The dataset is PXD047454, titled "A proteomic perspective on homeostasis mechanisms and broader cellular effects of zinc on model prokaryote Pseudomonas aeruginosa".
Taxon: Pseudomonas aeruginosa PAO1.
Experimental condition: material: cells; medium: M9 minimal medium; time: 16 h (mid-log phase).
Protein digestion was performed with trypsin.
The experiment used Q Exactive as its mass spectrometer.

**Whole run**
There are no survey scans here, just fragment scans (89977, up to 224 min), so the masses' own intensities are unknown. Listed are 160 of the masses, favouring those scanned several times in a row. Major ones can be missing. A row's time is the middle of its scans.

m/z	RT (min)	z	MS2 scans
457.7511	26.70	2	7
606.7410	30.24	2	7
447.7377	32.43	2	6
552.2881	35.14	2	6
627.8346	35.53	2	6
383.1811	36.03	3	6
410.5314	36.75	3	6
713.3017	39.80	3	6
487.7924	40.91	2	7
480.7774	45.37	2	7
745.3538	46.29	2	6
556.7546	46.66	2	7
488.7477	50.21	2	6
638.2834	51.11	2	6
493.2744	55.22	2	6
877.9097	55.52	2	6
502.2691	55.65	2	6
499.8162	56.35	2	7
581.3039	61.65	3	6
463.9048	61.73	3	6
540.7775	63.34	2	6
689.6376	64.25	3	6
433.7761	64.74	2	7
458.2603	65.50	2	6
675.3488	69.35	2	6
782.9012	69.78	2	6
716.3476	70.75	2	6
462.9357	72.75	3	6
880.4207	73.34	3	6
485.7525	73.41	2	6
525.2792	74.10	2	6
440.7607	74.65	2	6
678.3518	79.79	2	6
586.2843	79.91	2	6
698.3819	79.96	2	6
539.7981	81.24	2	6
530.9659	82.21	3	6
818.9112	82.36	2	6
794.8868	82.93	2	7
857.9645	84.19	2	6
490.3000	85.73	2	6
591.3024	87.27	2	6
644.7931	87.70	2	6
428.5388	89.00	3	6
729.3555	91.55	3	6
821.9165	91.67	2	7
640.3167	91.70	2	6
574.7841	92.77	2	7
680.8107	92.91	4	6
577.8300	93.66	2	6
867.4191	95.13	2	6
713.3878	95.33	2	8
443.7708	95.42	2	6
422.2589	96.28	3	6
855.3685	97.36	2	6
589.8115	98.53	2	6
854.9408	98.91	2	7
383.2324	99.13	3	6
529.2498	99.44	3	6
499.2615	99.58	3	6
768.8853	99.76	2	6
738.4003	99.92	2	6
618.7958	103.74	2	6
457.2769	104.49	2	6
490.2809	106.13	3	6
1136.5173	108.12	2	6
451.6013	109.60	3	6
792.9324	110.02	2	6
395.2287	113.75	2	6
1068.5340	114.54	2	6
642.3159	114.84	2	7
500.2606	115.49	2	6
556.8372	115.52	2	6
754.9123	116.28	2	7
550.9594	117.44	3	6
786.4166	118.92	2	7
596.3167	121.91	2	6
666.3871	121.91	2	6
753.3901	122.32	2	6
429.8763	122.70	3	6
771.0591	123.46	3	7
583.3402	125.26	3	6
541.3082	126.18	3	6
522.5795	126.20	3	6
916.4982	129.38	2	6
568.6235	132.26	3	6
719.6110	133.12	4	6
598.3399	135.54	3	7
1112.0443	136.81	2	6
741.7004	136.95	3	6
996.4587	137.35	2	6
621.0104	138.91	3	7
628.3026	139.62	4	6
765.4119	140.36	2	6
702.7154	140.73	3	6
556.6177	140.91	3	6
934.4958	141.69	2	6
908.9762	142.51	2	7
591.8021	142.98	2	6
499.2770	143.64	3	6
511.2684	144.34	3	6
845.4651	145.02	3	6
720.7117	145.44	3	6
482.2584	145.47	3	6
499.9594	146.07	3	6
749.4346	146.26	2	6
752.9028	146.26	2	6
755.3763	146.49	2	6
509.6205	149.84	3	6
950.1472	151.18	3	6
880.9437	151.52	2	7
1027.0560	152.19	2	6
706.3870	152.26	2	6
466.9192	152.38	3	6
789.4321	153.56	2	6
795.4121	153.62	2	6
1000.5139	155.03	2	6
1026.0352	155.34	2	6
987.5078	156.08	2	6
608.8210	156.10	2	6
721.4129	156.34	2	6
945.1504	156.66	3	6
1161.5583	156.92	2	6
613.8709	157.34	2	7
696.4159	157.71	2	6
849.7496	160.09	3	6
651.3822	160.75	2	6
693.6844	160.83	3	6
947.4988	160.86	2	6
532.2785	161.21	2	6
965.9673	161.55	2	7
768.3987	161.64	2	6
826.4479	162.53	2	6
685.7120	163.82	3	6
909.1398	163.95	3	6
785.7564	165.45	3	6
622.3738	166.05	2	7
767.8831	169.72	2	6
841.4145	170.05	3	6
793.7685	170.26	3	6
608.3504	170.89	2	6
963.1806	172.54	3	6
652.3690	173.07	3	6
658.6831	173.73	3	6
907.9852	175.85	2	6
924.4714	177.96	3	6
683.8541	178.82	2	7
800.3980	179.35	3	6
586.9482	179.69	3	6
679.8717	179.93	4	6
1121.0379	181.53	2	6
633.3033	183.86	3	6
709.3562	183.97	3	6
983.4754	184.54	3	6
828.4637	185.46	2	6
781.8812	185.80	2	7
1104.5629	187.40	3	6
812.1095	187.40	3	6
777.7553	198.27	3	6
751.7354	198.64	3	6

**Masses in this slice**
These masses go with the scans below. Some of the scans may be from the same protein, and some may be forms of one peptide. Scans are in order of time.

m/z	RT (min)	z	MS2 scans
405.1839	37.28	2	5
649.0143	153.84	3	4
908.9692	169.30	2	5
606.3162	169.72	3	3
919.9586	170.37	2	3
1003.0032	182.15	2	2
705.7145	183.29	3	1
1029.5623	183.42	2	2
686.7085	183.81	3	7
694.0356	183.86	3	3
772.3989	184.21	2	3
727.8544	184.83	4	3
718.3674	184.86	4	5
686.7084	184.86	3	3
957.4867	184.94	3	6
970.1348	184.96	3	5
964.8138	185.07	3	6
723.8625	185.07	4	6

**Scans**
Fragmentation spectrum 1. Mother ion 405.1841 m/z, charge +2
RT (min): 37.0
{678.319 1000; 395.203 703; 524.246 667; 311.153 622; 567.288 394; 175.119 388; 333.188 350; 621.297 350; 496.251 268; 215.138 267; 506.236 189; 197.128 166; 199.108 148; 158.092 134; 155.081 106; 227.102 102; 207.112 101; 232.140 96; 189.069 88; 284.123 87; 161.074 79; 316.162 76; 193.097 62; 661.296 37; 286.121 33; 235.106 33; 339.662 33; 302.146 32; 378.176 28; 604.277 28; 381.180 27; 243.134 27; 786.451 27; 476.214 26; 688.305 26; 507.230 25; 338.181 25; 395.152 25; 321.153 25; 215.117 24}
Likeliest peptide: MGPEGYR [99%]
From: Probable sugar-binding periplasmic protein (PA3190, Q9HZ48)
Peaks accounted for:
678.319: y6
395.203: y3
524.246: y4
311.153: y5^2
175.119: y1
621.297: y5
506.236: y4-H2O
199.108: internal-PE-CO
158.092: y1-NH3
155.081: internal-GP
227.102: internal-PE
189.069: b2
284.123: internal-GPE
161.074: a2
661.296: y6-NH3
286.121: b3
339.662: y6^2
302.146: y5-H2O^2
378.176: y3-NH3
604.277: y5-NH3
338.181: y2
321.153: y2-NH3

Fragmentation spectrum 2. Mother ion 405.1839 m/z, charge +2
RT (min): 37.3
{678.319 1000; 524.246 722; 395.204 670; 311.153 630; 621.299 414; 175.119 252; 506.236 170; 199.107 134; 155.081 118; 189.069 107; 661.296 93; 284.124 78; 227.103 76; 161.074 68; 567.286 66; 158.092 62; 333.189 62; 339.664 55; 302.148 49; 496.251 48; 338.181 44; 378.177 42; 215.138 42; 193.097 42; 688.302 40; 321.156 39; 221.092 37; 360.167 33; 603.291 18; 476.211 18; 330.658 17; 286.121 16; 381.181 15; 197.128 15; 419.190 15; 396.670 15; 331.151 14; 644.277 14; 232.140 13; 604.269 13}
Same precursor as scan 1 and at about the same time. Shared peaks include that scan's y1, y2, y3, y4, y5, y5^2, y6 and y6^2.
Likeliest peptide: MGPEGYR [99%]
From: Probable sugar-binding periplasmic protein (PA3190, Q9HZ48)
Peaks accounted for:
678.319: y6
524.246: y4
395.204: y3
311.153: y5^2
621.299: y5
175.119: y1
506.236: y4-H2O
199.107: internal-PE-CO
155.081: internal-GP
189.069: b2
661.296: y6-NH3
284.124: internal-GPE
227.103: internal-PE
161.074: a2
158.092: y1-NH3
339.664: y6^2
302.148: y5-H2O^2
338.181: y2
378.177: y3-NH3
193.097: internal-GY-CO
321.156: y2-NH3
221.092: internal-GY
603.291: y5-H2O
330.658: y6-H2O^2
286.121: b3
396.670: precursor-NH3^2
331.151: y6-NH3^2
604.269: y5-NH3

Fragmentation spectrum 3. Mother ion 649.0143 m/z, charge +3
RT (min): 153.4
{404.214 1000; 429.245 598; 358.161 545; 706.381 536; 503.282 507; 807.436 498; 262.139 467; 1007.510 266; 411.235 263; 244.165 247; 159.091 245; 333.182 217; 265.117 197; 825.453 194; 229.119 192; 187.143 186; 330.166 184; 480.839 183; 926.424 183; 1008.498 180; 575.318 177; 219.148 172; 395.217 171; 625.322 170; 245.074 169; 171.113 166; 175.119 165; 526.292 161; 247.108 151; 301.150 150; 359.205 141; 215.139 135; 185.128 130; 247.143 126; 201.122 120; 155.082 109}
Likeliest peptide: KAGATPPTTLDELFVAADK [90%]
From: Probable sugar-binding periplasmic protein (PA3190, Q9HZ48)
Peaks accounted for:
404.214: y4
429.245: b5
358.161: internal-LDE
706.381: b8-H2O
503.282: y5
807.436: b9-H2O
262.139: y2
1007.510: y9
411.235: b5-H2O
333.182: y3
825.453: b9
229.119: internal-LD
187.143: internal-TL-CO
330.166: internal-TLD
219.148: internal-FV-CO
625.322: internal-PPTTLD
245.074: internal-DE
171.113: internal-VA
526.292: b6
301.150: internal-AGAT
215.139: internal-TL
247.143: internal-FV
201.122: internal-LD-CO

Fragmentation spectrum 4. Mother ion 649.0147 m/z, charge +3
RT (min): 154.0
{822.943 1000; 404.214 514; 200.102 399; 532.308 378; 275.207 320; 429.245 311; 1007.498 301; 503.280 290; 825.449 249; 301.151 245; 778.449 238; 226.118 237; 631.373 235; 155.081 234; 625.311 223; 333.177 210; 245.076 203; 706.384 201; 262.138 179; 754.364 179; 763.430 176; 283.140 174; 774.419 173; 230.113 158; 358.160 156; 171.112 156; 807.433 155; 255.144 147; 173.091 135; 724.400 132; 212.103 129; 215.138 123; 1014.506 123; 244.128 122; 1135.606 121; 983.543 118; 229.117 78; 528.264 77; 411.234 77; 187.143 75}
The same neutral mass and time as scan 3, whose b5, b9, y2, y3, y4, y5 and y9 recur. So this is probably the same peptide, although on its own this scan gives no match.
Likeliest peptide: no reliable match

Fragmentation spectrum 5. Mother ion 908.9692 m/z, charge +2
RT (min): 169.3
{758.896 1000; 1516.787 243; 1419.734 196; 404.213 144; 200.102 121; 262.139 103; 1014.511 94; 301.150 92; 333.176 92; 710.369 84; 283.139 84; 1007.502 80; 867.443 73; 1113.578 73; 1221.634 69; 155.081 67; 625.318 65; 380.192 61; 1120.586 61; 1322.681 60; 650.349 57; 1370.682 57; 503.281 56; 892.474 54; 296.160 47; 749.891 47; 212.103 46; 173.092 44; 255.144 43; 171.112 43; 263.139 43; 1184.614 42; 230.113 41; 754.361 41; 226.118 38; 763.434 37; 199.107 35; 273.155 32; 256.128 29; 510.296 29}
Compared with scan 3, this peptide measures about 128.10 Da lighter. Recurring here: that scan's y2, y3, y4, y5 and y9. Moved by the same mass: that scan's b5 to 301.150 (b4 here).
Likeliest peptide: AGATPPTTLDELFVAADK [99%]
From: Probable sugar-binding periplasmic protein (PA3190, Q9HZ48)
Peaks accounted for:
758.896: y14^2
1516.787: y14
1419.734: y13
404.213: y4
200.102: b3
262.139: y2
301.150: b4
333.176: y3
710.369: y13^2
283.139: b4-H2O
1007.502: y9
1221.634: y11
155.081: internal-AT-H2O
625.318: internal-PPTTLD
380.192: b5-H2O
1120.586: y10
1322.681: y12
650.349: y6
503.281: y5
892.474: y8
296.160: internal-TPP
749.891: y14-H2O^2
212.103: internal-GAT-H2O
173.092: internal-AT
171.112: internal-VA
230.113: internal-GAT
763.434: y7
199.107: internal-TP
273.155: a4

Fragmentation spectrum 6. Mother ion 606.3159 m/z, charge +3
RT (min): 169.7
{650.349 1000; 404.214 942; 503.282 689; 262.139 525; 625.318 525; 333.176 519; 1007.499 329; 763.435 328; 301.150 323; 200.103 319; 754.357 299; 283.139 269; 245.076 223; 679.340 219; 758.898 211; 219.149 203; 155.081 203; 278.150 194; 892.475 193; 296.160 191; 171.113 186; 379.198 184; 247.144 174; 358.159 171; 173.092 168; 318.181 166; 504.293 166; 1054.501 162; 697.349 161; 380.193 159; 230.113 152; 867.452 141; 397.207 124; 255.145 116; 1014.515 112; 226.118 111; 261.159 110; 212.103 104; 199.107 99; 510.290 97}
The same neutral mass as scan 5, at another charge and at about the same time. Shared peaks include that scan's y3, y4, y5, y6, y7, y8, y9 and y14^2.
Likeliest peptide: AGATPPTTLDELFVAADK [99%]
From: Probable sugar-binding periplasmic protein (PA3190, Q9HZ48)
Peaks accounted for:
650.349: y6
404.214: y4
503.282: y5
262.139: y2
625.318: internal-PPTTLD
333.176: y3
1007.499: y9
763.435: y7
301.150: b4
200.103: b3
283.139: b4-H2O
245.076: internal-DE
679.340: b8-H2O
758.898: y14^2
219.149: internal-FV-CO
155.081: internal-AT-H2O
278.150: internal-TPP-H2O
892.475: y8
296.160: internal-TPP
171.113: internal-VA
247.144: internal-FV
358.159: internal-LDE
173.092: internal-AT
318.181: internal-FVA
1054.501: b11
697.349: b8
380.193: b5-H2O
230.113: internal-GAT
397.207: internal-TPPT
261.159: internal-LF
212.103: internal-GAT-H2O
199.107: internal-TP
510.290: internal-PPTTL

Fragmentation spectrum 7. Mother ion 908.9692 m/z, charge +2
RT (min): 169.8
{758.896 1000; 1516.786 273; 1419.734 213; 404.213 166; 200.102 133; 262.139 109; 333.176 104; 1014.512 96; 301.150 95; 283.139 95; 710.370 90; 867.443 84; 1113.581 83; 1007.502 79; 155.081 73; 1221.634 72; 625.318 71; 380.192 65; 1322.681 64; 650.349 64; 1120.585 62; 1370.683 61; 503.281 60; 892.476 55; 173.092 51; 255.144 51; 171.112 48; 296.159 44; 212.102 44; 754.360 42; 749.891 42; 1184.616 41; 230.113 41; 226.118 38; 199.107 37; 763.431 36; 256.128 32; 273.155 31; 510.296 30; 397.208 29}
Same precursor as scan 5. The peaks in common include scan 5's y9, y10, y11, y12, y13, y13^2, y14 and y14^2.
Likeliest peptide: AGATPPTTLDELFVAADK [99%]
From: Probable sugar-binding periplasmic protein (PA3190, Q9HZ48)
Peaks accounted for:
758.896: y14^2
1516.786: y14
1419.734: y13
404.213: y4
200.102: b3
262.139: y2
333.176: y3
301.150: b4
283.139: b4-H2O
710.370: y13^2
1007.502: y9
155.081: internal-AT-H2O
1221.634: y11
625.318: internal-PPTTLD
380.192: b5-H2O
1322.681: y12
650.349: y6
1120.585: y10
503.281: y5
892.476: y8
173.092: internal-AT
171.112: internal-VA
296.159: internal-TPP
212.102: internal-GAT-H2O
749.891: y14-H2O^2
230.113: internal-GAT
199.107: internal-TP
763.431: y7
273.155: a4
397.208: internal-TPPT

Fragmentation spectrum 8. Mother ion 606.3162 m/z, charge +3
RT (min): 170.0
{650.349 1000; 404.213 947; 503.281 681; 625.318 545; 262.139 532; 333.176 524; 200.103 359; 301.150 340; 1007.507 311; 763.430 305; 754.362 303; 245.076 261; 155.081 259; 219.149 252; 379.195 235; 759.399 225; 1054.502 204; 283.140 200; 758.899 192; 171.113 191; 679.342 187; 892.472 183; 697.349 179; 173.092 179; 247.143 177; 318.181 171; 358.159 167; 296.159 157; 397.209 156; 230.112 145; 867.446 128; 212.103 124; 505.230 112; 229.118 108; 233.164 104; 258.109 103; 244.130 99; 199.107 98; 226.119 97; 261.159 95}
The same precursor as scan 6 and at about the same time. Recurring here: scan 6's y3, y4, y5, y6, y7, y8, y9 and y14^2.
Likeliest peptide: AGATPPTTLDELFVAADK [99%]
From: Probable sugar-binding periplasmic protein (PA3190, Q9HZ48)
Peaks accounted for:
650.349: y6
404.213: y4
503.281: y5
625.318: internal-PPTTLD
262.139: y2
333.176: y3
200.103: b3
301.150: b4
1007.507: y9
763.430: y7
245.076: internal-DE
155.081: internal-AT-H2O
219.149: internal-FV-CO
759.399: y14^2+i
1054.502: b11
283.140: b4-H2O
758.899: y14^2
171.113: internal-VA
679.342: b8-H2O
892.472: y8
697.349: b8
173.092: internal-AT
247.143: internal-FV
318.181: internal-FVA
358.159: internal-LDE
296.159: internal-TPP
397.209: internal-TPPT
230.112: internal-GAT
212.103: internal-GAT-H2O
505.230: internal-DELF
229.118: internal-LD
233.164: internal-LF-CO
258.109: internal-AAD
244.130: y2-H2O
199.107: internal-TP
261.159: internal-LF

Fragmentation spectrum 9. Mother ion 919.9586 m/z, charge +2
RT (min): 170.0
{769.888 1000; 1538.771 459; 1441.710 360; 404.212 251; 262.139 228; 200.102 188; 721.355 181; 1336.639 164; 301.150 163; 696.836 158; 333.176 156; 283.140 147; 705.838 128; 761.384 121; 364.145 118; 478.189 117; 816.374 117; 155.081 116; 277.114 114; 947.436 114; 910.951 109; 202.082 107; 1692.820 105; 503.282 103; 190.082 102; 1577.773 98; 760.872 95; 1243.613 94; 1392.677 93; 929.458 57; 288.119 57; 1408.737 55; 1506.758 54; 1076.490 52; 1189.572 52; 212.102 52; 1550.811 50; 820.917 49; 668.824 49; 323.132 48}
Compared with scan 8, this peptide measures about 21.98 Da heavier. Recurring here: scan 8's b3, b4, y2, y3, y4 and y5. Shifted by that mass, divided by the ion's charge: scan 8's b11 to 1076.490, y14^2 to 769.888.
Likeliest peptide: AGATPPTTLDELFVAADK + a sodium ion in place of a proton (+21.982 Da) (site open) [90%]
From: Probable sugar-binding periplasmic protein (PA3190, Q9HZ48)
Peaks accounted for:
769.888: y14^2
1538.771: y14
1441.710: y13
404.212: y4
262.139: y2
200.102: b3
721.355: y13^2
1336.639: b13
301.150: b4
333.176: y3
283.140: b4-H2O
761.384: y14-NH3^2
947.436: b10
910.951: precursor-H2O^2
1692.820: b17
503.282: y5
1577.773: b16
760.872: y14-H2O^2
1243.613: y11
1506.758: b15
1076.490: b11
1189.572: b12

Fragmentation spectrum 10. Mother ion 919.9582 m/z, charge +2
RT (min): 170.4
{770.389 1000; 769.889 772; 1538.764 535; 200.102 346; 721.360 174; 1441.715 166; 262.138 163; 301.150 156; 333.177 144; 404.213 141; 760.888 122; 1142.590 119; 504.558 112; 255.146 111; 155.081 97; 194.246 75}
Likeliest peptide: AGATPPTTLDELFVAADK with a sodium ion in place of a proton (+21.982 Da) (unlocalised) [40%]
From: Probable sugar-binding periplasmic protein (PA3190, Q9HZ48), if the peptide is right
Peaks accounted for:
770.389: y14^2+i
769.889: y14^2
1538.764: y14
200.102: b3
721.360: y13^2
1441.715: y13
262.138: y2
301.150: b4
333.177: y3
404.213: y4
760.888: y14-H2O^2

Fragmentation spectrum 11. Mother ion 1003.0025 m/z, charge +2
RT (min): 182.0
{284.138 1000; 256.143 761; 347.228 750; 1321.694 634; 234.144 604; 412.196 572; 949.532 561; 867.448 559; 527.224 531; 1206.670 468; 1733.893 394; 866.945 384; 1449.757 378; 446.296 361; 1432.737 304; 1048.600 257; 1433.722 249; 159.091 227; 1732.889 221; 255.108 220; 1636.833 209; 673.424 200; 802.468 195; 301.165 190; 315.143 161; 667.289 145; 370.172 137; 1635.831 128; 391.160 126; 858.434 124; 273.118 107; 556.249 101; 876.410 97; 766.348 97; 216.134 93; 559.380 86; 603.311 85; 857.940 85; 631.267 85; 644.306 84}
Likeliest peptide: GSQPWQDGTVFENLVLSK [99%]
From: Probable sugar-binding periplasmic protein (PA3190, Q9HZ48)
Peaks accounted for:
284.138: internal-PW
256.143: internal-PW-CO
347.228: y3
1321.694: y12
234.144: y2
412.196: internal-QPW
949.532: y8
867.448: y15^2+i
527.224: internal-PWQD
1206.670: y11
1733.893: y15+i
866.945: y15^2
1449.757: y13
446.296: y4
1432.737: y13-NH3
1048.600: y9
159.091: W immonium
1732.889: y15
255.108: b3-H2O
1636.833: y14+i
673.424: y6
802.468: y7
315.143: internal-WQ
370.172: b4
1635.831: y14
391.160: internal-FEN
858.434: y15-NH3^2
273.118: b3
556.249: b5
216.134: y2-H2O
559.380: y5
857.940: y15-H2O^2

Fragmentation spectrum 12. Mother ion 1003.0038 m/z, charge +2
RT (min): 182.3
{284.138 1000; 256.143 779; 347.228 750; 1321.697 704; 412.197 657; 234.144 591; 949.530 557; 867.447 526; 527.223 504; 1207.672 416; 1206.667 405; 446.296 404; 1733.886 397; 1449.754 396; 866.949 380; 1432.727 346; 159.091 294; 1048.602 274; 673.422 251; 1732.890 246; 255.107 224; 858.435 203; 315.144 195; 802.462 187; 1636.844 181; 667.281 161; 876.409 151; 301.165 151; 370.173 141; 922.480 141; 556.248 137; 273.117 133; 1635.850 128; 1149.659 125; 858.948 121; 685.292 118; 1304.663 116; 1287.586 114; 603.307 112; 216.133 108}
Same precursor as scan 11 and at about the same time. Recurring here: scan 11's y8, y9, y11, y12, y13, y14, y15 and y15^2.
Likeliest peptide: GSQPWQDGTVFENLVLSK [99%]
From: Probable sugar-binding periplasmic protein (PA3190, Q9HZ48)
Peaks accounted for:
284.138: internal-PW
256.143: internal-PW-CO
347.228: y3
1321.697: y12
412.197: internal-QPW
234.144: y2
949.530: y8
867.447: y15^2+i
527.223: internal-PWQD
1207.672: y11+i
1206.667: y11
446.296: y4
1733.886: y15+i
1449.754: y13
866.949: y15^2
1432.727: y13-NH3
159.091: W immonium
1048.602: y9
673.422: y6
1732.890: y15
255.107: b3-H2O
858.435: y15-NH3^2
315.144: internal-WQ
802.462: y7
1636.844: y14+i
667.281: b6-NH3
370.173: b4
556.248: b5
273.117: b3
1635.850: y14
1149.659: y10
685.292: internal-PWQDGT
1304.663: y12-NH3
216.133: y2-H2O

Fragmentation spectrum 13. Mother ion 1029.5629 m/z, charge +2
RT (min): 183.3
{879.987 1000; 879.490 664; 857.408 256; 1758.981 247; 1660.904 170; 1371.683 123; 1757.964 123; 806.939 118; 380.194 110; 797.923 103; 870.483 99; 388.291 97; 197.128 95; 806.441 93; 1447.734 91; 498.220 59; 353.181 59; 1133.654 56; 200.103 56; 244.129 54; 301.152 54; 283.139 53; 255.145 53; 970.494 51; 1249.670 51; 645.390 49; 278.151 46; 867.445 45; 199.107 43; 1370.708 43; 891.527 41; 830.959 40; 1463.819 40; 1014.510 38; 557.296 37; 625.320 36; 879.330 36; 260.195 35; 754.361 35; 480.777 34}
Compared with scan 8, the neutral mass is about 241.18 Da heavier. Recurring here: scan 8's b3 and b4. Shifted by that mass, divided by the ion's charge: scan 8's y4 to 645.390 (y6 here), y6 to 891.527 (y8 here), y8 to 1133.654 (y10 here), y14^2 to 879.490 (y16^2 here).
Likeliest peptide: AGATPPTTLDELFVAADKLK [90%]
From: Probable sugar-binding periplasmic protein (PA3190, Q9HZ48)
Peaks accounted for:
879.987: y16^2+i
879.490: y16^2
1758.981: y16+i
1660.904: y15
1757.964: y16
380.194: b5-H2O
870.483: y16-H2O^2
388.291: y3
1133.654: y10
200.103: b3
301.152: b4
283.139: b4-H2O
645.390: y6
891.527: y8
830.959: y15^2
625.320: internal-PPTTLD
260.195: y2

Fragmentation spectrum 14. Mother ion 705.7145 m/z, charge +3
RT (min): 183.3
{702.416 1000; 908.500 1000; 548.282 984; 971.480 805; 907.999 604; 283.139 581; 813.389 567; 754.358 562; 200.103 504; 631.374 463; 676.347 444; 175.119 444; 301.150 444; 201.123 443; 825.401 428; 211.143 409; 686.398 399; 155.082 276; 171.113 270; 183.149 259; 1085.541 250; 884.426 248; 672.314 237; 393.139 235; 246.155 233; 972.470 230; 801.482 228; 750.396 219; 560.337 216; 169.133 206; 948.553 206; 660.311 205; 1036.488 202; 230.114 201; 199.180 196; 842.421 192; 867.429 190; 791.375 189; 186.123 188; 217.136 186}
Likeliest peptide: AGATPPTTLDELFVAADK[Carbamidomethyl]LK [20%]; AGATPPTTLDELFVAAD[Carbamidomethyl]KLK [10%]; AGATPPTTLDELFVAADKLK[Carbamidomethyl] [10%]
The fragments leave the site open.
From: Probable sugar-binding periplasmic protein (PA3190, Q9HZ48), if the peptide is right
Fragments explained for the first candidate:
702.416: y6
908.500: y16^2+i
907.999: y16^2
283.139: b4-H2O
200.103: b3
631.374: y5
301.150: b4
801.482: y7
560.337: y4
948.553: y8
1036.488: b11-H2O
230.114: internal-GAT

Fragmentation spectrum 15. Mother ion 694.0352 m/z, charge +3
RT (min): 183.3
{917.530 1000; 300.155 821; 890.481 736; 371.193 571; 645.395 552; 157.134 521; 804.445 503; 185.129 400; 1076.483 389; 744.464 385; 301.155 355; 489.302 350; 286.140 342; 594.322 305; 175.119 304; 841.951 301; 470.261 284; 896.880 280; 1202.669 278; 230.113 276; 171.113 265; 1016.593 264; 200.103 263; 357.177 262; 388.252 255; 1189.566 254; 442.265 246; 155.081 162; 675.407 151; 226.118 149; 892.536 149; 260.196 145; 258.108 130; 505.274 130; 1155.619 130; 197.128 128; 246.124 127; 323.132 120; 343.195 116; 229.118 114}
Likeliest peptide: AGATPPTTLDELFVAADKLK, carrying a sodium ion in place of a proton (+21.982 Da) at an undetermined site [40%]
From: Probable sugar-binding periplasmic protein (PA3190, Q9HZ48), if the peptide is right
Peaks accounted for:
300.155: internal-PTT
890.481: y16^2
645.395: y6
1076.483: b11
744.464: y7
301.155: b4
841.951: y15^2
230.113: internal-GAT
200.103: b3
357.177: internal-VAAD
1189.566: b12
260.196: y2
258.108: internal-AAD
1155.619: y10

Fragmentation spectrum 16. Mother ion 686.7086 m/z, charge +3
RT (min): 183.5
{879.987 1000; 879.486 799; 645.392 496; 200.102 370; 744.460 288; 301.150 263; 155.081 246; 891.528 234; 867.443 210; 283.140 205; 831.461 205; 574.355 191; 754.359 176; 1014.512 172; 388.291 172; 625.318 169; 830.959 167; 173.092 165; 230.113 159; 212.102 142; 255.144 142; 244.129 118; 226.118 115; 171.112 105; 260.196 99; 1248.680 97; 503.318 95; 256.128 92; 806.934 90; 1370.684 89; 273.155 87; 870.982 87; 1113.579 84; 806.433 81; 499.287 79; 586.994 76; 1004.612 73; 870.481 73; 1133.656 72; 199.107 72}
The same neutral mass as scan 13, at another charge and at about the same time. Recurring here: that scan's b4, y2, y3, y6, y8, y10, y15^2 and y16^2.
Likeliest peptide: AGATPPTTLDELFVAADKLK [99%]
From: Probable sugar-binding periplasmic protein (PA3190, Q9HZ48)
Peaks accounted for:
879.987: y16^2+i
879.486: y16^2
645.392: y6
200.102: b3
744.460: y7
301.150: b4
155.081: internal-AT-H2O
891.528: y8
283.140: b4-H2O
831.461: y15^2+i
574.355: y5
388.291: y3
625.318: internal-PPTTLD
830.959: y15^2
173.092: internal-AT
230.113: internal-GAT
212.102: internal-GAT-H2O
244.129: internal-DK
171.112: internal-VA
260.196: y2
1248.680: y11
503.318: y4
273.155: a4
870.982: y16-H2O^2+i
1004.612: y9
870.481: y16-H2O^2
1133.656: y10
199.107: internal-TP

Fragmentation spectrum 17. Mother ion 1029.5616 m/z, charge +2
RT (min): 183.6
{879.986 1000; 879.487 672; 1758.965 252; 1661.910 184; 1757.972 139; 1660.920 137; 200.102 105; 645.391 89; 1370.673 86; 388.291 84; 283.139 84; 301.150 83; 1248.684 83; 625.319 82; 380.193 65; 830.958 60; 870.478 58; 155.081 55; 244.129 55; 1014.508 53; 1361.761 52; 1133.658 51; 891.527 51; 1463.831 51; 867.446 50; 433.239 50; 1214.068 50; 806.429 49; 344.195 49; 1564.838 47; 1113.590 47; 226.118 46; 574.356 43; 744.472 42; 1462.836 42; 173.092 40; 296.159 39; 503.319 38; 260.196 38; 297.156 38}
The same precursor as scan 13 and at about the same time. Recurring here: scan 13's y3, y6, y8, y10, y15, y15^2, y16 and y16^2.
Likeliest peptide: AGATPPTTLDELFVAADKLK [99%]
From: Probable sugar-binding periplasmic protein (PA3190, Q9HZ48)
Peaks accounted for:
879.986: y16^2+i
879.487: y16^2
1758.965: y16+i
1661.910: y15+i
1757.972: y16
1660.920: y15
200.102: b3
645.391: y6
388.291: y3
283.139: b4-H2O
301.150: b4
1248.684: y11
625.319: internal-PPTTLD
380.193: b5-H2O
830.958: y15^2
870.478: y16-H2O^2
155.081: internal-AT-H2O
244.129: internal-DK
1361.761: y12
1133.658: y10
891.527: y8
1463.831: y13+i
574.356: y5
744.472: y7
1462.836: y13
173.092: internal-AT
296.159: internal-TPP
503.319: y4
260.196: y2

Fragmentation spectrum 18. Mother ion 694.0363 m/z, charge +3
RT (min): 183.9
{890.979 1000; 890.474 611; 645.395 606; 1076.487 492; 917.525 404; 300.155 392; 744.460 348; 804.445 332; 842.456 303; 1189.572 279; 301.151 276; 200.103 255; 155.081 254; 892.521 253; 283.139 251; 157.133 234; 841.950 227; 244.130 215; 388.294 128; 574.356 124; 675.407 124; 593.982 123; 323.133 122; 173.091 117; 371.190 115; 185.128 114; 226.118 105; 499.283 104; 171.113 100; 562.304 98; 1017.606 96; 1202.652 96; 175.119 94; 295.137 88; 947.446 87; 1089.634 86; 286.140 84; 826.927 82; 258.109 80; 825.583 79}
Against scan 13, this peptide measures about 21.98 Da heavier. The peaks in common include scan 13's b3, b4, y3 and y6. Shifted by that mass, divided by the ion's charge: scan 13's y15^2 to 841.950, y16^2 to 890.474.
Likeliest peptide: AGATPPTTLDELFVAADKLK + a sodium ion in place of a proton (+21.982 Da) (site open) [90%]
From: Probable sugar-binding periplasmic protein (PA3190, Q9HZ48)
Peaks accounted for:
890.979: y16^2+i
890.474: y16^2
645.395: y6
1076.487: b11
300.155: internal-PTT
744.460: y7
842.456: y15^2+i
1189.572: b12
301.151: b4
200.103: b3
155.081: internal-AT-H2O
283.139: b4-H2O
841.950: y15^2
244.130: internal-DK
388.294: y3
574.356: y5
173.091: internal-AT
171.113: internal-VA
947.446: b10
258.109: internal-AAD

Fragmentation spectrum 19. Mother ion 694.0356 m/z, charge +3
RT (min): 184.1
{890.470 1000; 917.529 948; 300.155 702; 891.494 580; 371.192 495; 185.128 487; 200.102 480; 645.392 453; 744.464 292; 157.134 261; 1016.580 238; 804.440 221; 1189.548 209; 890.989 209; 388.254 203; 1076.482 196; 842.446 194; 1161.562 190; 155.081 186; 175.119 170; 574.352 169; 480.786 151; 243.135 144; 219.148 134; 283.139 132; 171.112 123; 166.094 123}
Likeliest peptide: AGATPPTTLDELFVAADKLK and a sodium ion in place of a proton (+21.982 Da), position not fixed by the fragments [40%]
From: Probable sugar-binding periplasmic protein (PA3190, Q9HZ48), if the peptide is right
Peaks accounted for:
890.470: y16^2
300.155: internal-PTT
200.102: b3
645.392: y6
744.464: y7
1189.548: b12
1076.482: b11
574.352: y5
283.139: b4-H2O

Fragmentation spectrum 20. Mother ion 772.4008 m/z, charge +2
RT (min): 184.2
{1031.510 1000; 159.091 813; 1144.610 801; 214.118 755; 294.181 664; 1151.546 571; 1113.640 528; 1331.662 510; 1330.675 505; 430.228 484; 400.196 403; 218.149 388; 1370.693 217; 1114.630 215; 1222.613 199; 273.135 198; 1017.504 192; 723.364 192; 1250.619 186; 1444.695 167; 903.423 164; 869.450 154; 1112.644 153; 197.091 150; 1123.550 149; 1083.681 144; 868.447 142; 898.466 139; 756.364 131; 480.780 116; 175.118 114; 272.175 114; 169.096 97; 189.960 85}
Likeliest peptide: VNWLYINPEVFK and a sodium ion in place of a proton (+21.982 Da), position not fixed by the fragments [90%]
From: Probable sugar-binding periplasmic protein (PA3190, Q9HZ48)
Peaks accounted for:
1031.510: y8
159.091: W immonium
1144.610: y9
214.118: b2
294.181: y2
1151.546: b9
1330.675: y10
400.196: b3
1222.613: a10
1250.619: b10
869.450: y7+i
197.091: b2-NH3
1123.550: a9
868.447: y7

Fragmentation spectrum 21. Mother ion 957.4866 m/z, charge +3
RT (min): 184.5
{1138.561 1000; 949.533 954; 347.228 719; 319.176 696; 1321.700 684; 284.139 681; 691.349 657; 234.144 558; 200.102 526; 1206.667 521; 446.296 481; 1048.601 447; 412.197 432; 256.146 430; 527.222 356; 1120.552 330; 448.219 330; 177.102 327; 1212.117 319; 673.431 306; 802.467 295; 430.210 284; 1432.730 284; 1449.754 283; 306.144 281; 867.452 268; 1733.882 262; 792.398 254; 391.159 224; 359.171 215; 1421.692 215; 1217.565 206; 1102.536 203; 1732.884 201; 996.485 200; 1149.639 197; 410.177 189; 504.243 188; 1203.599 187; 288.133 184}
Against scan 12, this peptide measures about 865.44 Da heavier. Shared peaks include scan 12's y7, y8, y9, y10, y11, y12, y13 and y15. Moved by the same mass: that scan's b3 to 1138.561 (b12 here), b5 to 1421.692 (b14 here).
Likeliest peptide: AAGFTPLAHGSQPWQDGTVFENLVLSK [99%]
From: Probable sugar-binding periplasmic protein (PA3190, Q9HZ48)
Peaks accounted for:
1138.561: b12
949.533: y8
347.228: y3
1321.700: y12
284.139: internal-PW
234.144: y2
200.102: b3
1206.667: y11
446.296: y4
1048.601: y9
412.197: internal-QPW
256.146: internal-PW-CO
527.222: internal-PWQD
1120.552: b12-H2O
448.219: b5
1212.117: y22^2
802.467: y7
430.210: b5-H2O
1432.730: y13-NH3
1449.754: y13
306.144: internal-GFT
1733.882: y15+i
391.159: internal-FEN
1421.692: b14
1732.884: y15
1149.639: y10
410.177: internal-HGSQ
504.243: internal-FENL
1203.599: y22-NH3^2
288.133: internal-GFT-H2O

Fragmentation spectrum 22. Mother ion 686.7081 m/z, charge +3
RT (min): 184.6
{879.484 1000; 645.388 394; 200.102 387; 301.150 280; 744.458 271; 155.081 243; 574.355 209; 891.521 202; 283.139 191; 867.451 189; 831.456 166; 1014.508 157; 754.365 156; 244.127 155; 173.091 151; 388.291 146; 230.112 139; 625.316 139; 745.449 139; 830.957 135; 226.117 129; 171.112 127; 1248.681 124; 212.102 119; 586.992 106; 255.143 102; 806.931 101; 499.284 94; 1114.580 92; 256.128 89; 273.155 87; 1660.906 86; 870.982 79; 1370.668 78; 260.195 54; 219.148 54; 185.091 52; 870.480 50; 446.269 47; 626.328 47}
The same precursor as scan 16. Recurring here: scan 16's y3, y5, y6, y7, y8, y11, y15^2 and y16^2.
Likeliest peptide: AGATPPTTLDELFVAADKLK [99%]
From: Probable sugar-binding periplasmic protein (PA3190, Q9HZ48)
Peaks accounted for:
879.484: y16^2
645.388: y6
200.102: b3
301.150: b4
744.458: y7
155.081: internal-AT-H2O
574.355: y5
891.521: y8
283.139: b4-H2O
831.456: y15^2+i
244.127: internal-DK
173.091: internal-AT
388.291: y3
230.112: internal-GAT
625.316: internal-PPTTLD
830.957: y15^2
171.112: internal-VA
1248.681: y11
212.102: internal-GAT-H2O
273.155: a4
1660.906: y15
870.982: y16-NH3^2
260.195: y2
870.480: y16-H2O^2
446.269: y8^2

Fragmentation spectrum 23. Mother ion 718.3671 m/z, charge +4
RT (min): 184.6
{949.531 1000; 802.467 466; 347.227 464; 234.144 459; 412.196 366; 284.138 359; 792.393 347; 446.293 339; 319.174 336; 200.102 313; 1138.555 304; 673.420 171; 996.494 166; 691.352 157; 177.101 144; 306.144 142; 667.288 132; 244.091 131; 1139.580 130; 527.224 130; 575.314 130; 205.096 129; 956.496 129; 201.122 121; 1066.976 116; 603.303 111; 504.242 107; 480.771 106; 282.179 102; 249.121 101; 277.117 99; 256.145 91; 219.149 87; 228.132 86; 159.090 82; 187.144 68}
The same neutral mass as scan 21, at another charge and at about the same time. Recurring here: scan 21's b3, b12, y2, y3, y4, y7 and y8.
Likeliest peptide: AAGFTPLAHGSQPWQDGTVFENLVLSK [90%]
From: Probable sugar-binding periplasmic protein (PA3190, Q9HZ48)
Peaks accounted for:
949.531: y8
802.467: y7
347.227: y3
234.144: y2
412.196: internal-QPW
284.138: internal-PW
446.293: y4
200.102: b3
1138.555: b12
673.420: y6
177.101: internal-GF-CO
306.144: internal-GFT
244.091: internal-QD
527.224: internal-PWQD
205.096: internal-GF
201.122: internal-TV
504.242: internal-FENL
282.179: internal-PLA
249.121: internal-FT
277.117: internal-FE
256.145: internal-PW-CO
228.132: internal-NL
159.090: W immonium

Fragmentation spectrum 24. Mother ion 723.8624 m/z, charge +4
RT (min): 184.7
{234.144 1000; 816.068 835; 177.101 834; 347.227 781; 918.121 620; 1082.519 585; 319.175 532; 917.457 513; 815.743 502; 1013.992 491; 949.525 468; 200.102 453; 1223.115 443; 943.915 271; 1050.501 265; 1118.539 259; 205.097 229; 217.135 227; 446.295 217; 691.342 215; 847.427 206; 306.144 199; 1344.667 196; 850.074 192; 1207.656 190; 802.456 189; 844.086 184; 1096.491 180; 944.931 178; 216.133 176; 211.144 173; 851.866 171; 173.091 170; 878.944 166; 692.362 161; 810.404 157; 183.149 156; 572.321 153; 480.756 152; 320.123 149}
Likeliest peptide: AAGFTPLAHGSQPWQDGTVFENLVLSK + a sodium ion in place of a proton (+21.982 Da) (site open) [40%]
From: Probable sugar-binding periplasmic protein (PA3190, Q9HZ48), if the peptide is right
Peaks accounted for:
234.144: y2
177.101: internal-GF-CO
347.227: y3
1082.519: y19^2
917.457: y25^3
815.743: y22^3
1013.992: y18^2
949.525: y8
200.102: b3
1223.115: y22^2
205.097: internal-GF
446.295: y4
306.144: internal-GFT
802.456: y7
216.133: y2-H2O
211.144: internal-PL
183.149: internal-PL-CO

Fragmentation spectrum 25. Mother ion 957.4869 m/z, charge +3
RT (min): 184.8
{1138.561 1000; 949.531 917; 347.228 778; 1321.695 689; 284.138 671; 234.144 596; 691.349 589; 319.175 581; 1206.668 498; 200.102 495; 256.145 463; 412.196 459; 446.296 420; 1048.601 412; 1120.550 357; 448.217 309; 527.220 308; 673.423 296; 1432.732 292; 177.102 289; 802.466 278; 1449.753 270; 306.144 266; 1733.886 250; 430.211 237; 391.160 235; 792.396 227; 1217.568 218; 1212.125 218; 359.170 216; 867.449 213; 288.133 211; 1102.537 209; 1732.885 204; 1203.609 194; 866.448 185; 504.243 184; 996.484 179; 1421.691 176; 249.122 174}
The same neutral mass as scan 23, in a different charge state and at about the same time. Shared peaks include scan 23's b3, b12, y2, y3, y4, y6, y7 and y8.
Likeliest peptide: AAGFTPLAHGSQPWQDGTVFENLVLSK [99%]
From: Probable sugar-binding periplasmic protein (PA3190, Q9HZ48)
Peaks accounted for:
1138.561: b12
949.531: y8
347.228: y3
1321.695: y12
284.138: internal-PW
234.144: y2
1206.668: y11
200.102: b3
256.145: internal-PW-CO
412.196: internal-QPW
446.296: y4
1048.601: y9
1120.550: b12-H2O
448.217: b5
527.220: internal-PWQD
673.423: y6
1432.732: y13-NH3
802.466: y7
1449.753: y13
306.144: internal-GFT
1733.886: y15+i
430.211: b5-H2O
391.160: internal-FEN
1212.125: y22^2
288.133: internal-GFT-H2O
1732.885: y15
1203.609: y22-NH3^2
866.448: b9
504.243: internal-FENL
1421.691: b14
249.122: internal-FT

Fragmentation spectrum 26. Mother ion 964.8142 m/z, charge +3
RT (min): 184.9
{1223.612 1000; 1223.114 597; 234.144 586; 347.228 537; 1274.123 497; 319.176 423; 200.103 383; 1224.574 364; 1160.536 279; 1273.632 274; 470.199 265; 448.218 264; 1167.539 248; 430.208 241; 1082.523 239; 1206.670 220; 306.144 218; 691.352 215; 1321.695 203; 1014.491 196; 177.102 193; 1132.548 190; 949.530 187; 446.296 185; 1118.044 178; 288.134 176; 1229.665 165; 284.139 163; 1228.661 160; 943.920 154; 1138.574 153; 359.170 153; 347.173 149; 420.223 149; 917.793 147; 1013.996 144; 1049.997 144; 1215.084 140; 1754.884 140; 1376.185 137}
Compared with scan 23, the neutral mass is about 21.98 Da heavier. Recurring here: that scan's b3, b12, y2, y3, y4 and y8.
Likeliest peptide: AAGFTPLAHGSQPWQDGTVFENLVLSK and a sodium ion in place of a proton (+21.982 Da), position not fixed by the fragments [90%]
From: Probable sugar-binding periplasmic protein (PA3190, Q9HZ48)
Peaks accounted for:
1223.612: y22^2+i
1223.114: y22^2
234.144: y2
347.228: y3
319.176: a4
200.103: b3
448.218: b5
1167.539: b22^2
430.208: b5-H2O
1082.523: y19^2
1206.670: y11
306.144: internal-GFT
1014.491: y18^2+i
949.530: y8
446.296: y4
1118.044: y20^2
288.134: internal-GFT-H2O
284.139: internal-PW
1138.574: b12
347.173: b4
420.223: a5
1013.996: y18^2
1754.884: y15

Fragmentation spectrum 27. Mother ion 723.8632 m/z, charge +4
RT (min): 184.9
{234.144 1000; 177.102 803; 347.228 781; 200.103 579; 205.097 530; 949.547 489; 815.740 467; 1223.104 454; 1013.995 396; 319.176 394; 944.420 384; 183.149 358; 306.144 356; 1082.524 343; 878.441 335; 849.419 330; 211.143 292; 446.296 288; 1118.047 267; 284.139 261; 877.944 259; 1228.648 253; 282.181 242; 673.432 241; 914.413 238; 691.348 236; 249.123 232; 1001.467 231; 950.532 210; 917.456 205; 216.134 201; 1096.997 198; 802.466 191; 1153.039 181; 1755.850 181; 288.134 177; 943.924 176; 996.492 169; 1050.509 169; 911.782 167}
Same neutral mass as scan 26, at another charge and at about the same time. The peaks in common include that scan's b3, y2, y3, y4, y18^2, y19^2, y20^2 and y22^2.
Likeliest peptide: AAGFTPLAHGSQPWQDGTVFENLVLSK and a sodium ion in place of a proton (+21.982 Da), position not fixed by the fragments [90%]
From: Probable sugar-binding periplasmic protein (PA3190, Q9HZ48)
Peaks accounted for:
234.144: y2
177.102: internal-GF-CO
347.228: y3
200.103: b3
205.097: internal-GF
815.740: y22^3
1223.104: y22^2
1013.995: y18^2
183.149: internal-PL-CO
306.144: internal-GFT
1082.524: y19^2
878.441: y15^2+i
849.419: y23^3
211.143: internal-PL
446.296: y4
1118.047: y20^2
284.139: internal-PW
877.944: y15^2
282.181: internal-PLA
673.432: y6
914.413: b18-NH3^2
249.123: internal-FT
917.456: y25^3
216.134: y2-H2O
802.466: y7
288.134: internal-GFT-H2O

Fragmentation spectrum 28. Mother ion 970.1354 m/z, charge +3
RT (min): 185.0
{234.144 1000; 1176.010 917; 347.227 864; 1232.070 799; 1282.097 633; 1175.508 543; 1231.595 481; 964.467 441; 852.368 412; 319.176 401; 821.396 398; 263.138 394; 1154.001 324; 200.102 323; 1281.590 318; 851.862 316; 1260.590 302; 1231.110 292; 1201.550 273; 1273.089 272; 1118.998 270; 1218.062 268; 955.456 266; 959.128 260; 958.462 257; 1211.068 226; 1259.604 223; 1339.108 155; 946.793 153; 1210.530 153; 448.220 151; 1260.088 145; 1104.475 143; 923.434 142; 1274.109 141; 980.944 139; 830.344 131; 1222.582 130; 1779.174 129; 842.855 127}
Likeliest peptide: AAGFTPLAHGSQPWQDGTVFENLVLSK, carrying a calcium ion in place of two protons (+37.947 Da) at an undetermined site [40%]
From: Probable sugar-binding periplasmic protein (PA3190, Q9HZ48), if the peptide is right
Peaks accounted for:
234.144: y2
1176.010: b22^2+i
347.227: y3
1232.070: b23^2
1282.097: b24^2+i
1175.508: b22^2
964.467: precursor-NH3^3
852.368: b16^2+i
200.102: b3
1281.590: b24^2
851.862: b16^2
1231.110: y22^2
1273.089: b24-NH3^2
448.220: b5
1222.582: y22-NH3^2
842.855: b16-H2O^2

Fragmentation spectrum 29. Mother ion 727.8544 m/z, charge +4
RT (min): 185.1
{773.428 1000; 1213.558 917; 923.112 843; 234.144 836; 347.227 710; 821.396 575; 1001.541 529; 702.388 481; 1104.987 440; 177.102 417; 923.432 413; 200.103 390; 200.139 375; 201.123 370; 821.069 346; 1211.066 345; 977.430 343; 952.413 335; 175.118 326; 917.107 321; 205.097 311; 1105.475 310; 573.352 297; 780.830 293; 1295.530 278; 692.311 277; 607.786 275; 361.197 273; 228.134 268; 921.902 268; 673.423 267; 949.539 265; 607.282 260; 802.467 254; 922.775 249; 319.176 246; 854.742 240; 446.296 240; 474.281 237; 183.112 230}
Likeliest peptide: AAGFTPLAHGSQPWQDGTVFENLVLSK with a calcium ion in place of two protons (+37.947 Da) (unlocalised) [40%]
From: Probable sugar-binding periplasmic protein (PA3190, Q9HZ48), if the peptide is right
Peaks accounted for:
234.144: y2
347.227: y3
821.396: y22^3+i
200.103: b3
821.069: y22^3
921.902: b18-H2O^2
673.423: y6
949.539: y8
802.467: y7
922.775: y25^3
854.742: y23^3
446.296: y4

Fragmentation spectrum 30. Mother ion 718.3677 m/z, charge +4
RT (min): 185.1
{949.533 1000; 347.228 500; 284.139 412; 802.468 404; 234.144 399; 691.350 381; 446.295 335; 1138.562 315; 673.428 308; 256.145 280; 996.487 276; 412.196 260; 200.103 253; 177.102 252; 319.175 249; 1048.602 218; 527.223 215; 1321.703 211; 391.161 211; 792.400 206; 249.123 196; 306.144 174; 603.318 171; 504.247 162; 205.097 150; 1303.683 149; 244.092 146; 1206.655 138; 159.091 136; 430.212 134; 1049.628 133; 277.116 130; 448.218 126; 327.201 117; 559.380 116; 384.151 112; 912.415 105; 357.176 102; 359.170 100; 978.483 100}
The same precursor as scan 23. Recurring here: that scan's b3, b12, y2, y3, y4, y6, y7 and y8.
Likeliest peptide: AAGFTPLAHGSQPWQDGTVFENLVLSK [99%]
From: Probable sugar-binding periplasmic protein (PA3190, Q9HZ48)
Peaks accounted for:
949.533: y8
347.228: y3
284.139: internal-PW
802.468: y7
234.144: y2
446.295: y4
1138.562: b12
673.428: y6
256.145: internal-PW-CO
412.196: internal-QPW
200.103: b3
177.102: internal-GF-CO
1048.602: y9
527.223: internal-PWQD
1321.703: y12
391.161: internal-FEN
249.123: internal-FT
306.144: internal-GFT
504.247: internal-FENL
205.097: internal-GF
1303.683: y12-H2O
244.092: internal-QD
159.091: W immonium
430.212: b5-H2O
277.116: internal-FE
448.218: b5
327.201: internal-NLV
559.380: y5
357.176: internal-ENL

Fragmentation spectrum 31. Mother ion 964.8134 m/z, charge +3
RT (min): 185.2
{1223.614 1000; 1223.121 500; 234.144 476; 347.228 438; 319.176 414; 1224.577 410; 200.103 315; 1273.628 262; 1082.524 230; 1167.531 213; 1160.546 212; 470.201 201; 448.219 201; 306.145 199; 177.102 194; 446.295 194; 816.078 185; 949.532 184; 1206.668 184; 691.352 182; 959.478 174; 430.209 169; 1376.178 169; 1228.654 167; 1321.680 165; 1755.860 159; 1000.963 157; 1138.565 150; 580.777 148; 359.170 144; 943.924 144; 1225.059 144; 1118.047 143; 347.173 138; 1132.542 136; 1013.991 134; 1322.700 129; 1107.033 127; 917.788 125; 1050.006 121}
Same neutral mass and time as scan 26, whose y3, y4, y8, y11, y18^2, y19^2, y20^2 and y22^2 recur. So it is probably the same peptide, although on its own this scan gives no match.
Likeliest peptide: unknown

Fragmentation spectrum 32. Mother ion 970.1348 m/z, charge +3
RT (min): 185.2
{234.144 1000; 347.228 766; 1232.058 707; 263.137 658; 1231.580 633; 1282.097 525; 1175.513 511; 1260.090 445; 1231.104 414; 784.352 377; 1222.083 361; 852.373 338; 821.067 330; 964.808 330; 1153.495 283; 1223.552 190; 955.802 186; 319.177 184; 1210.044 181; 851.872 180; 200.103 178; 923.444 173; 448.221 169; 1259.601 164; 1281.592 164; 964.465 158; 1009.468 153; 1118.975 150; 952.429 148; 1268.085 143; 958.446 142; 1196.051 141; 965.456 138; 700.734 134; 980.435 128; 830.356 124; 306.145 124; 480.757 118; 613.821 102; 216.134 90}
Likeliest peptide: AAGFTPLAHGSQPWQDGTVFENLVLSK + a calcium ion in place of two protons (+37.947 Da) (site open) [40%]
From: Probable sugar-binding periplasmic protein (PA3190, Q9HZ48), if the peptide is right
Peaks accounted for:
234.144: y2
347.228: y3
1232.058: b23^2
1175.513: b22^2
1231.104: y22^2
1222.083: y22-H2O^2
852.373: b16^2+i
1223.552: b23-NH3^2
851.872: b16^2
200.103: b3
448.221: b5
1281.592: b24^2
964.465: precursor-NH3^3
980.435: b19^2
306.145: internal-GFT
216.134: y2-H2O

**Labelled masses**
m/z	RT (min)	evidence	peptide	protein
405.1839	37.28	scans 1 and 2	MGPEGYR	Probable sugar-binding periplasmic protein (Q9HZ48)
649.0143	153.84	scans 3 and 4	KAGATPPTTLDELFVAADK	Probable sugar-binding periplasmic protein (Q9HZ48)
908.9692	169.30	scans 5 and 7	AGATPPTTLDELFVAADK	Probable sugar-binding periplasmic protein (Q9HZ48)
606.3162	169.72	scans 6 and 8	AGATPPTTLDELFVAADK	Probable sugar-binding periplasmic protein (Q9HZ48)
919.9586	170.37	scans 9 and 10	AGATPPTTLDELFVAADK and a sodium ion in place of a proton (+21.982 Da), position not fixed by the fragments	Probable sugar-binding periplasmic protein (Q9HZ48)
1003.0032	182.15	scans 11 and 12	GSQPWQDGTVFENLVLSK	Probable sugar-binding periplasmic protein (Q9HZ48)
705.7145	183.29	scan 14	AGATPPTTLDELFVAADK[Carbamidomethyl]LK (only a guess)	Probable sugar-binding periplasmic protein (Q9HZ48), if the peptide is right
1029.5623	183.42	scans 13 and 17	AGATPPTTLDELFVAADKLK	Probable sugar-binding periplasmic protein (Q9HZ48)
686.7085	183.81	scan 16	AGATPPTTLDELFVAADKLK	Probable sugar-binding periplasmic protein (Q9HZ48)
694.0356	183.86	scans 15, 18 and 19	AGATPPTTLDELFVAADKLK and a sodium ion in place of a proton (+21.982 Da), position not fixed by the fragments	Probable sugar-binding periplasmic protein (Q9HZ48)
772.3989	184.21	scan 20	VNWLYINPEVFK and a sodium ion in place of a proton (+21.982 Da), position not fixed by the fragments	Probable sugar-binding periplasmic protein (Q9HZ48)
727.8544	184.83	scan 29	AAGFTPLAHGSQPWQDGTVFENLVLSK plus a calcium ion in place of two protons (+37.947 Da), site not determined (only a guess)	Probable sugar-binding periplasmic protein (Q9HZ48), if the peptide is right
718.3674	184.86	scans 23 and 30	AAGFTPLAHGSQPWQDGTVFENLVLSK	Probable sugar-binding periplasmic protein (Q9HZ48)
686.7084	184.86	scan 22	AGATPPTTLDELFVAADKLK	Probable sugar-binding periplasmic protein (Q9HZ48)
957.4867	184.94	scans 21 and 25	AAGFTPLAHGSQPWQDGTVFENLVLSK	Probable sugar-binding periplasmic protein (Q9HZ48)
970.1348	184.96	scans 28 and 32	AAGFTPLAHGSQPWQDGTVFENLVLSK + a calcium ion in place of two protons (+37.947 Da) (site open) (only a guess)	Probable sugar-binding periplasmic protein (Q9HZ48), if the peptide is right
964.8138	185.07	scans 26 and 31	AAGFTPLAHGSQPWQDGTVFENLVLSK, carrying a sodium ion in place of a proton (+21.982 Da) at an undetermined site	Probable sugar-binding periplasmic protein (Q9HZ48)
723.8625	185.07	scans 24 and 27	AAGFTPLAHGSQPWQDGTVFENLVLSK with a sodium ion in place of a proton (+21.982 Da) (unlocalised)	Probable sugar-binding periplasmic protein (Q9HZ48)

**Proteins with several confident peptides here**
- Scans 1, 2, 3, 5, 6, 7, 8, 9, 11, 12, 13, 16, 17, 18, 20, 21, 22, 23, 25, 26, 27 and 30: 7 peptides of Probable sugar-binding periplasmic protein (PA3190, Q9HZ48). These scans cover residues 143-209 of its 420 residues. Scans 10, 14, 15, 19, 24, 28, 29 and 32 may belong here too.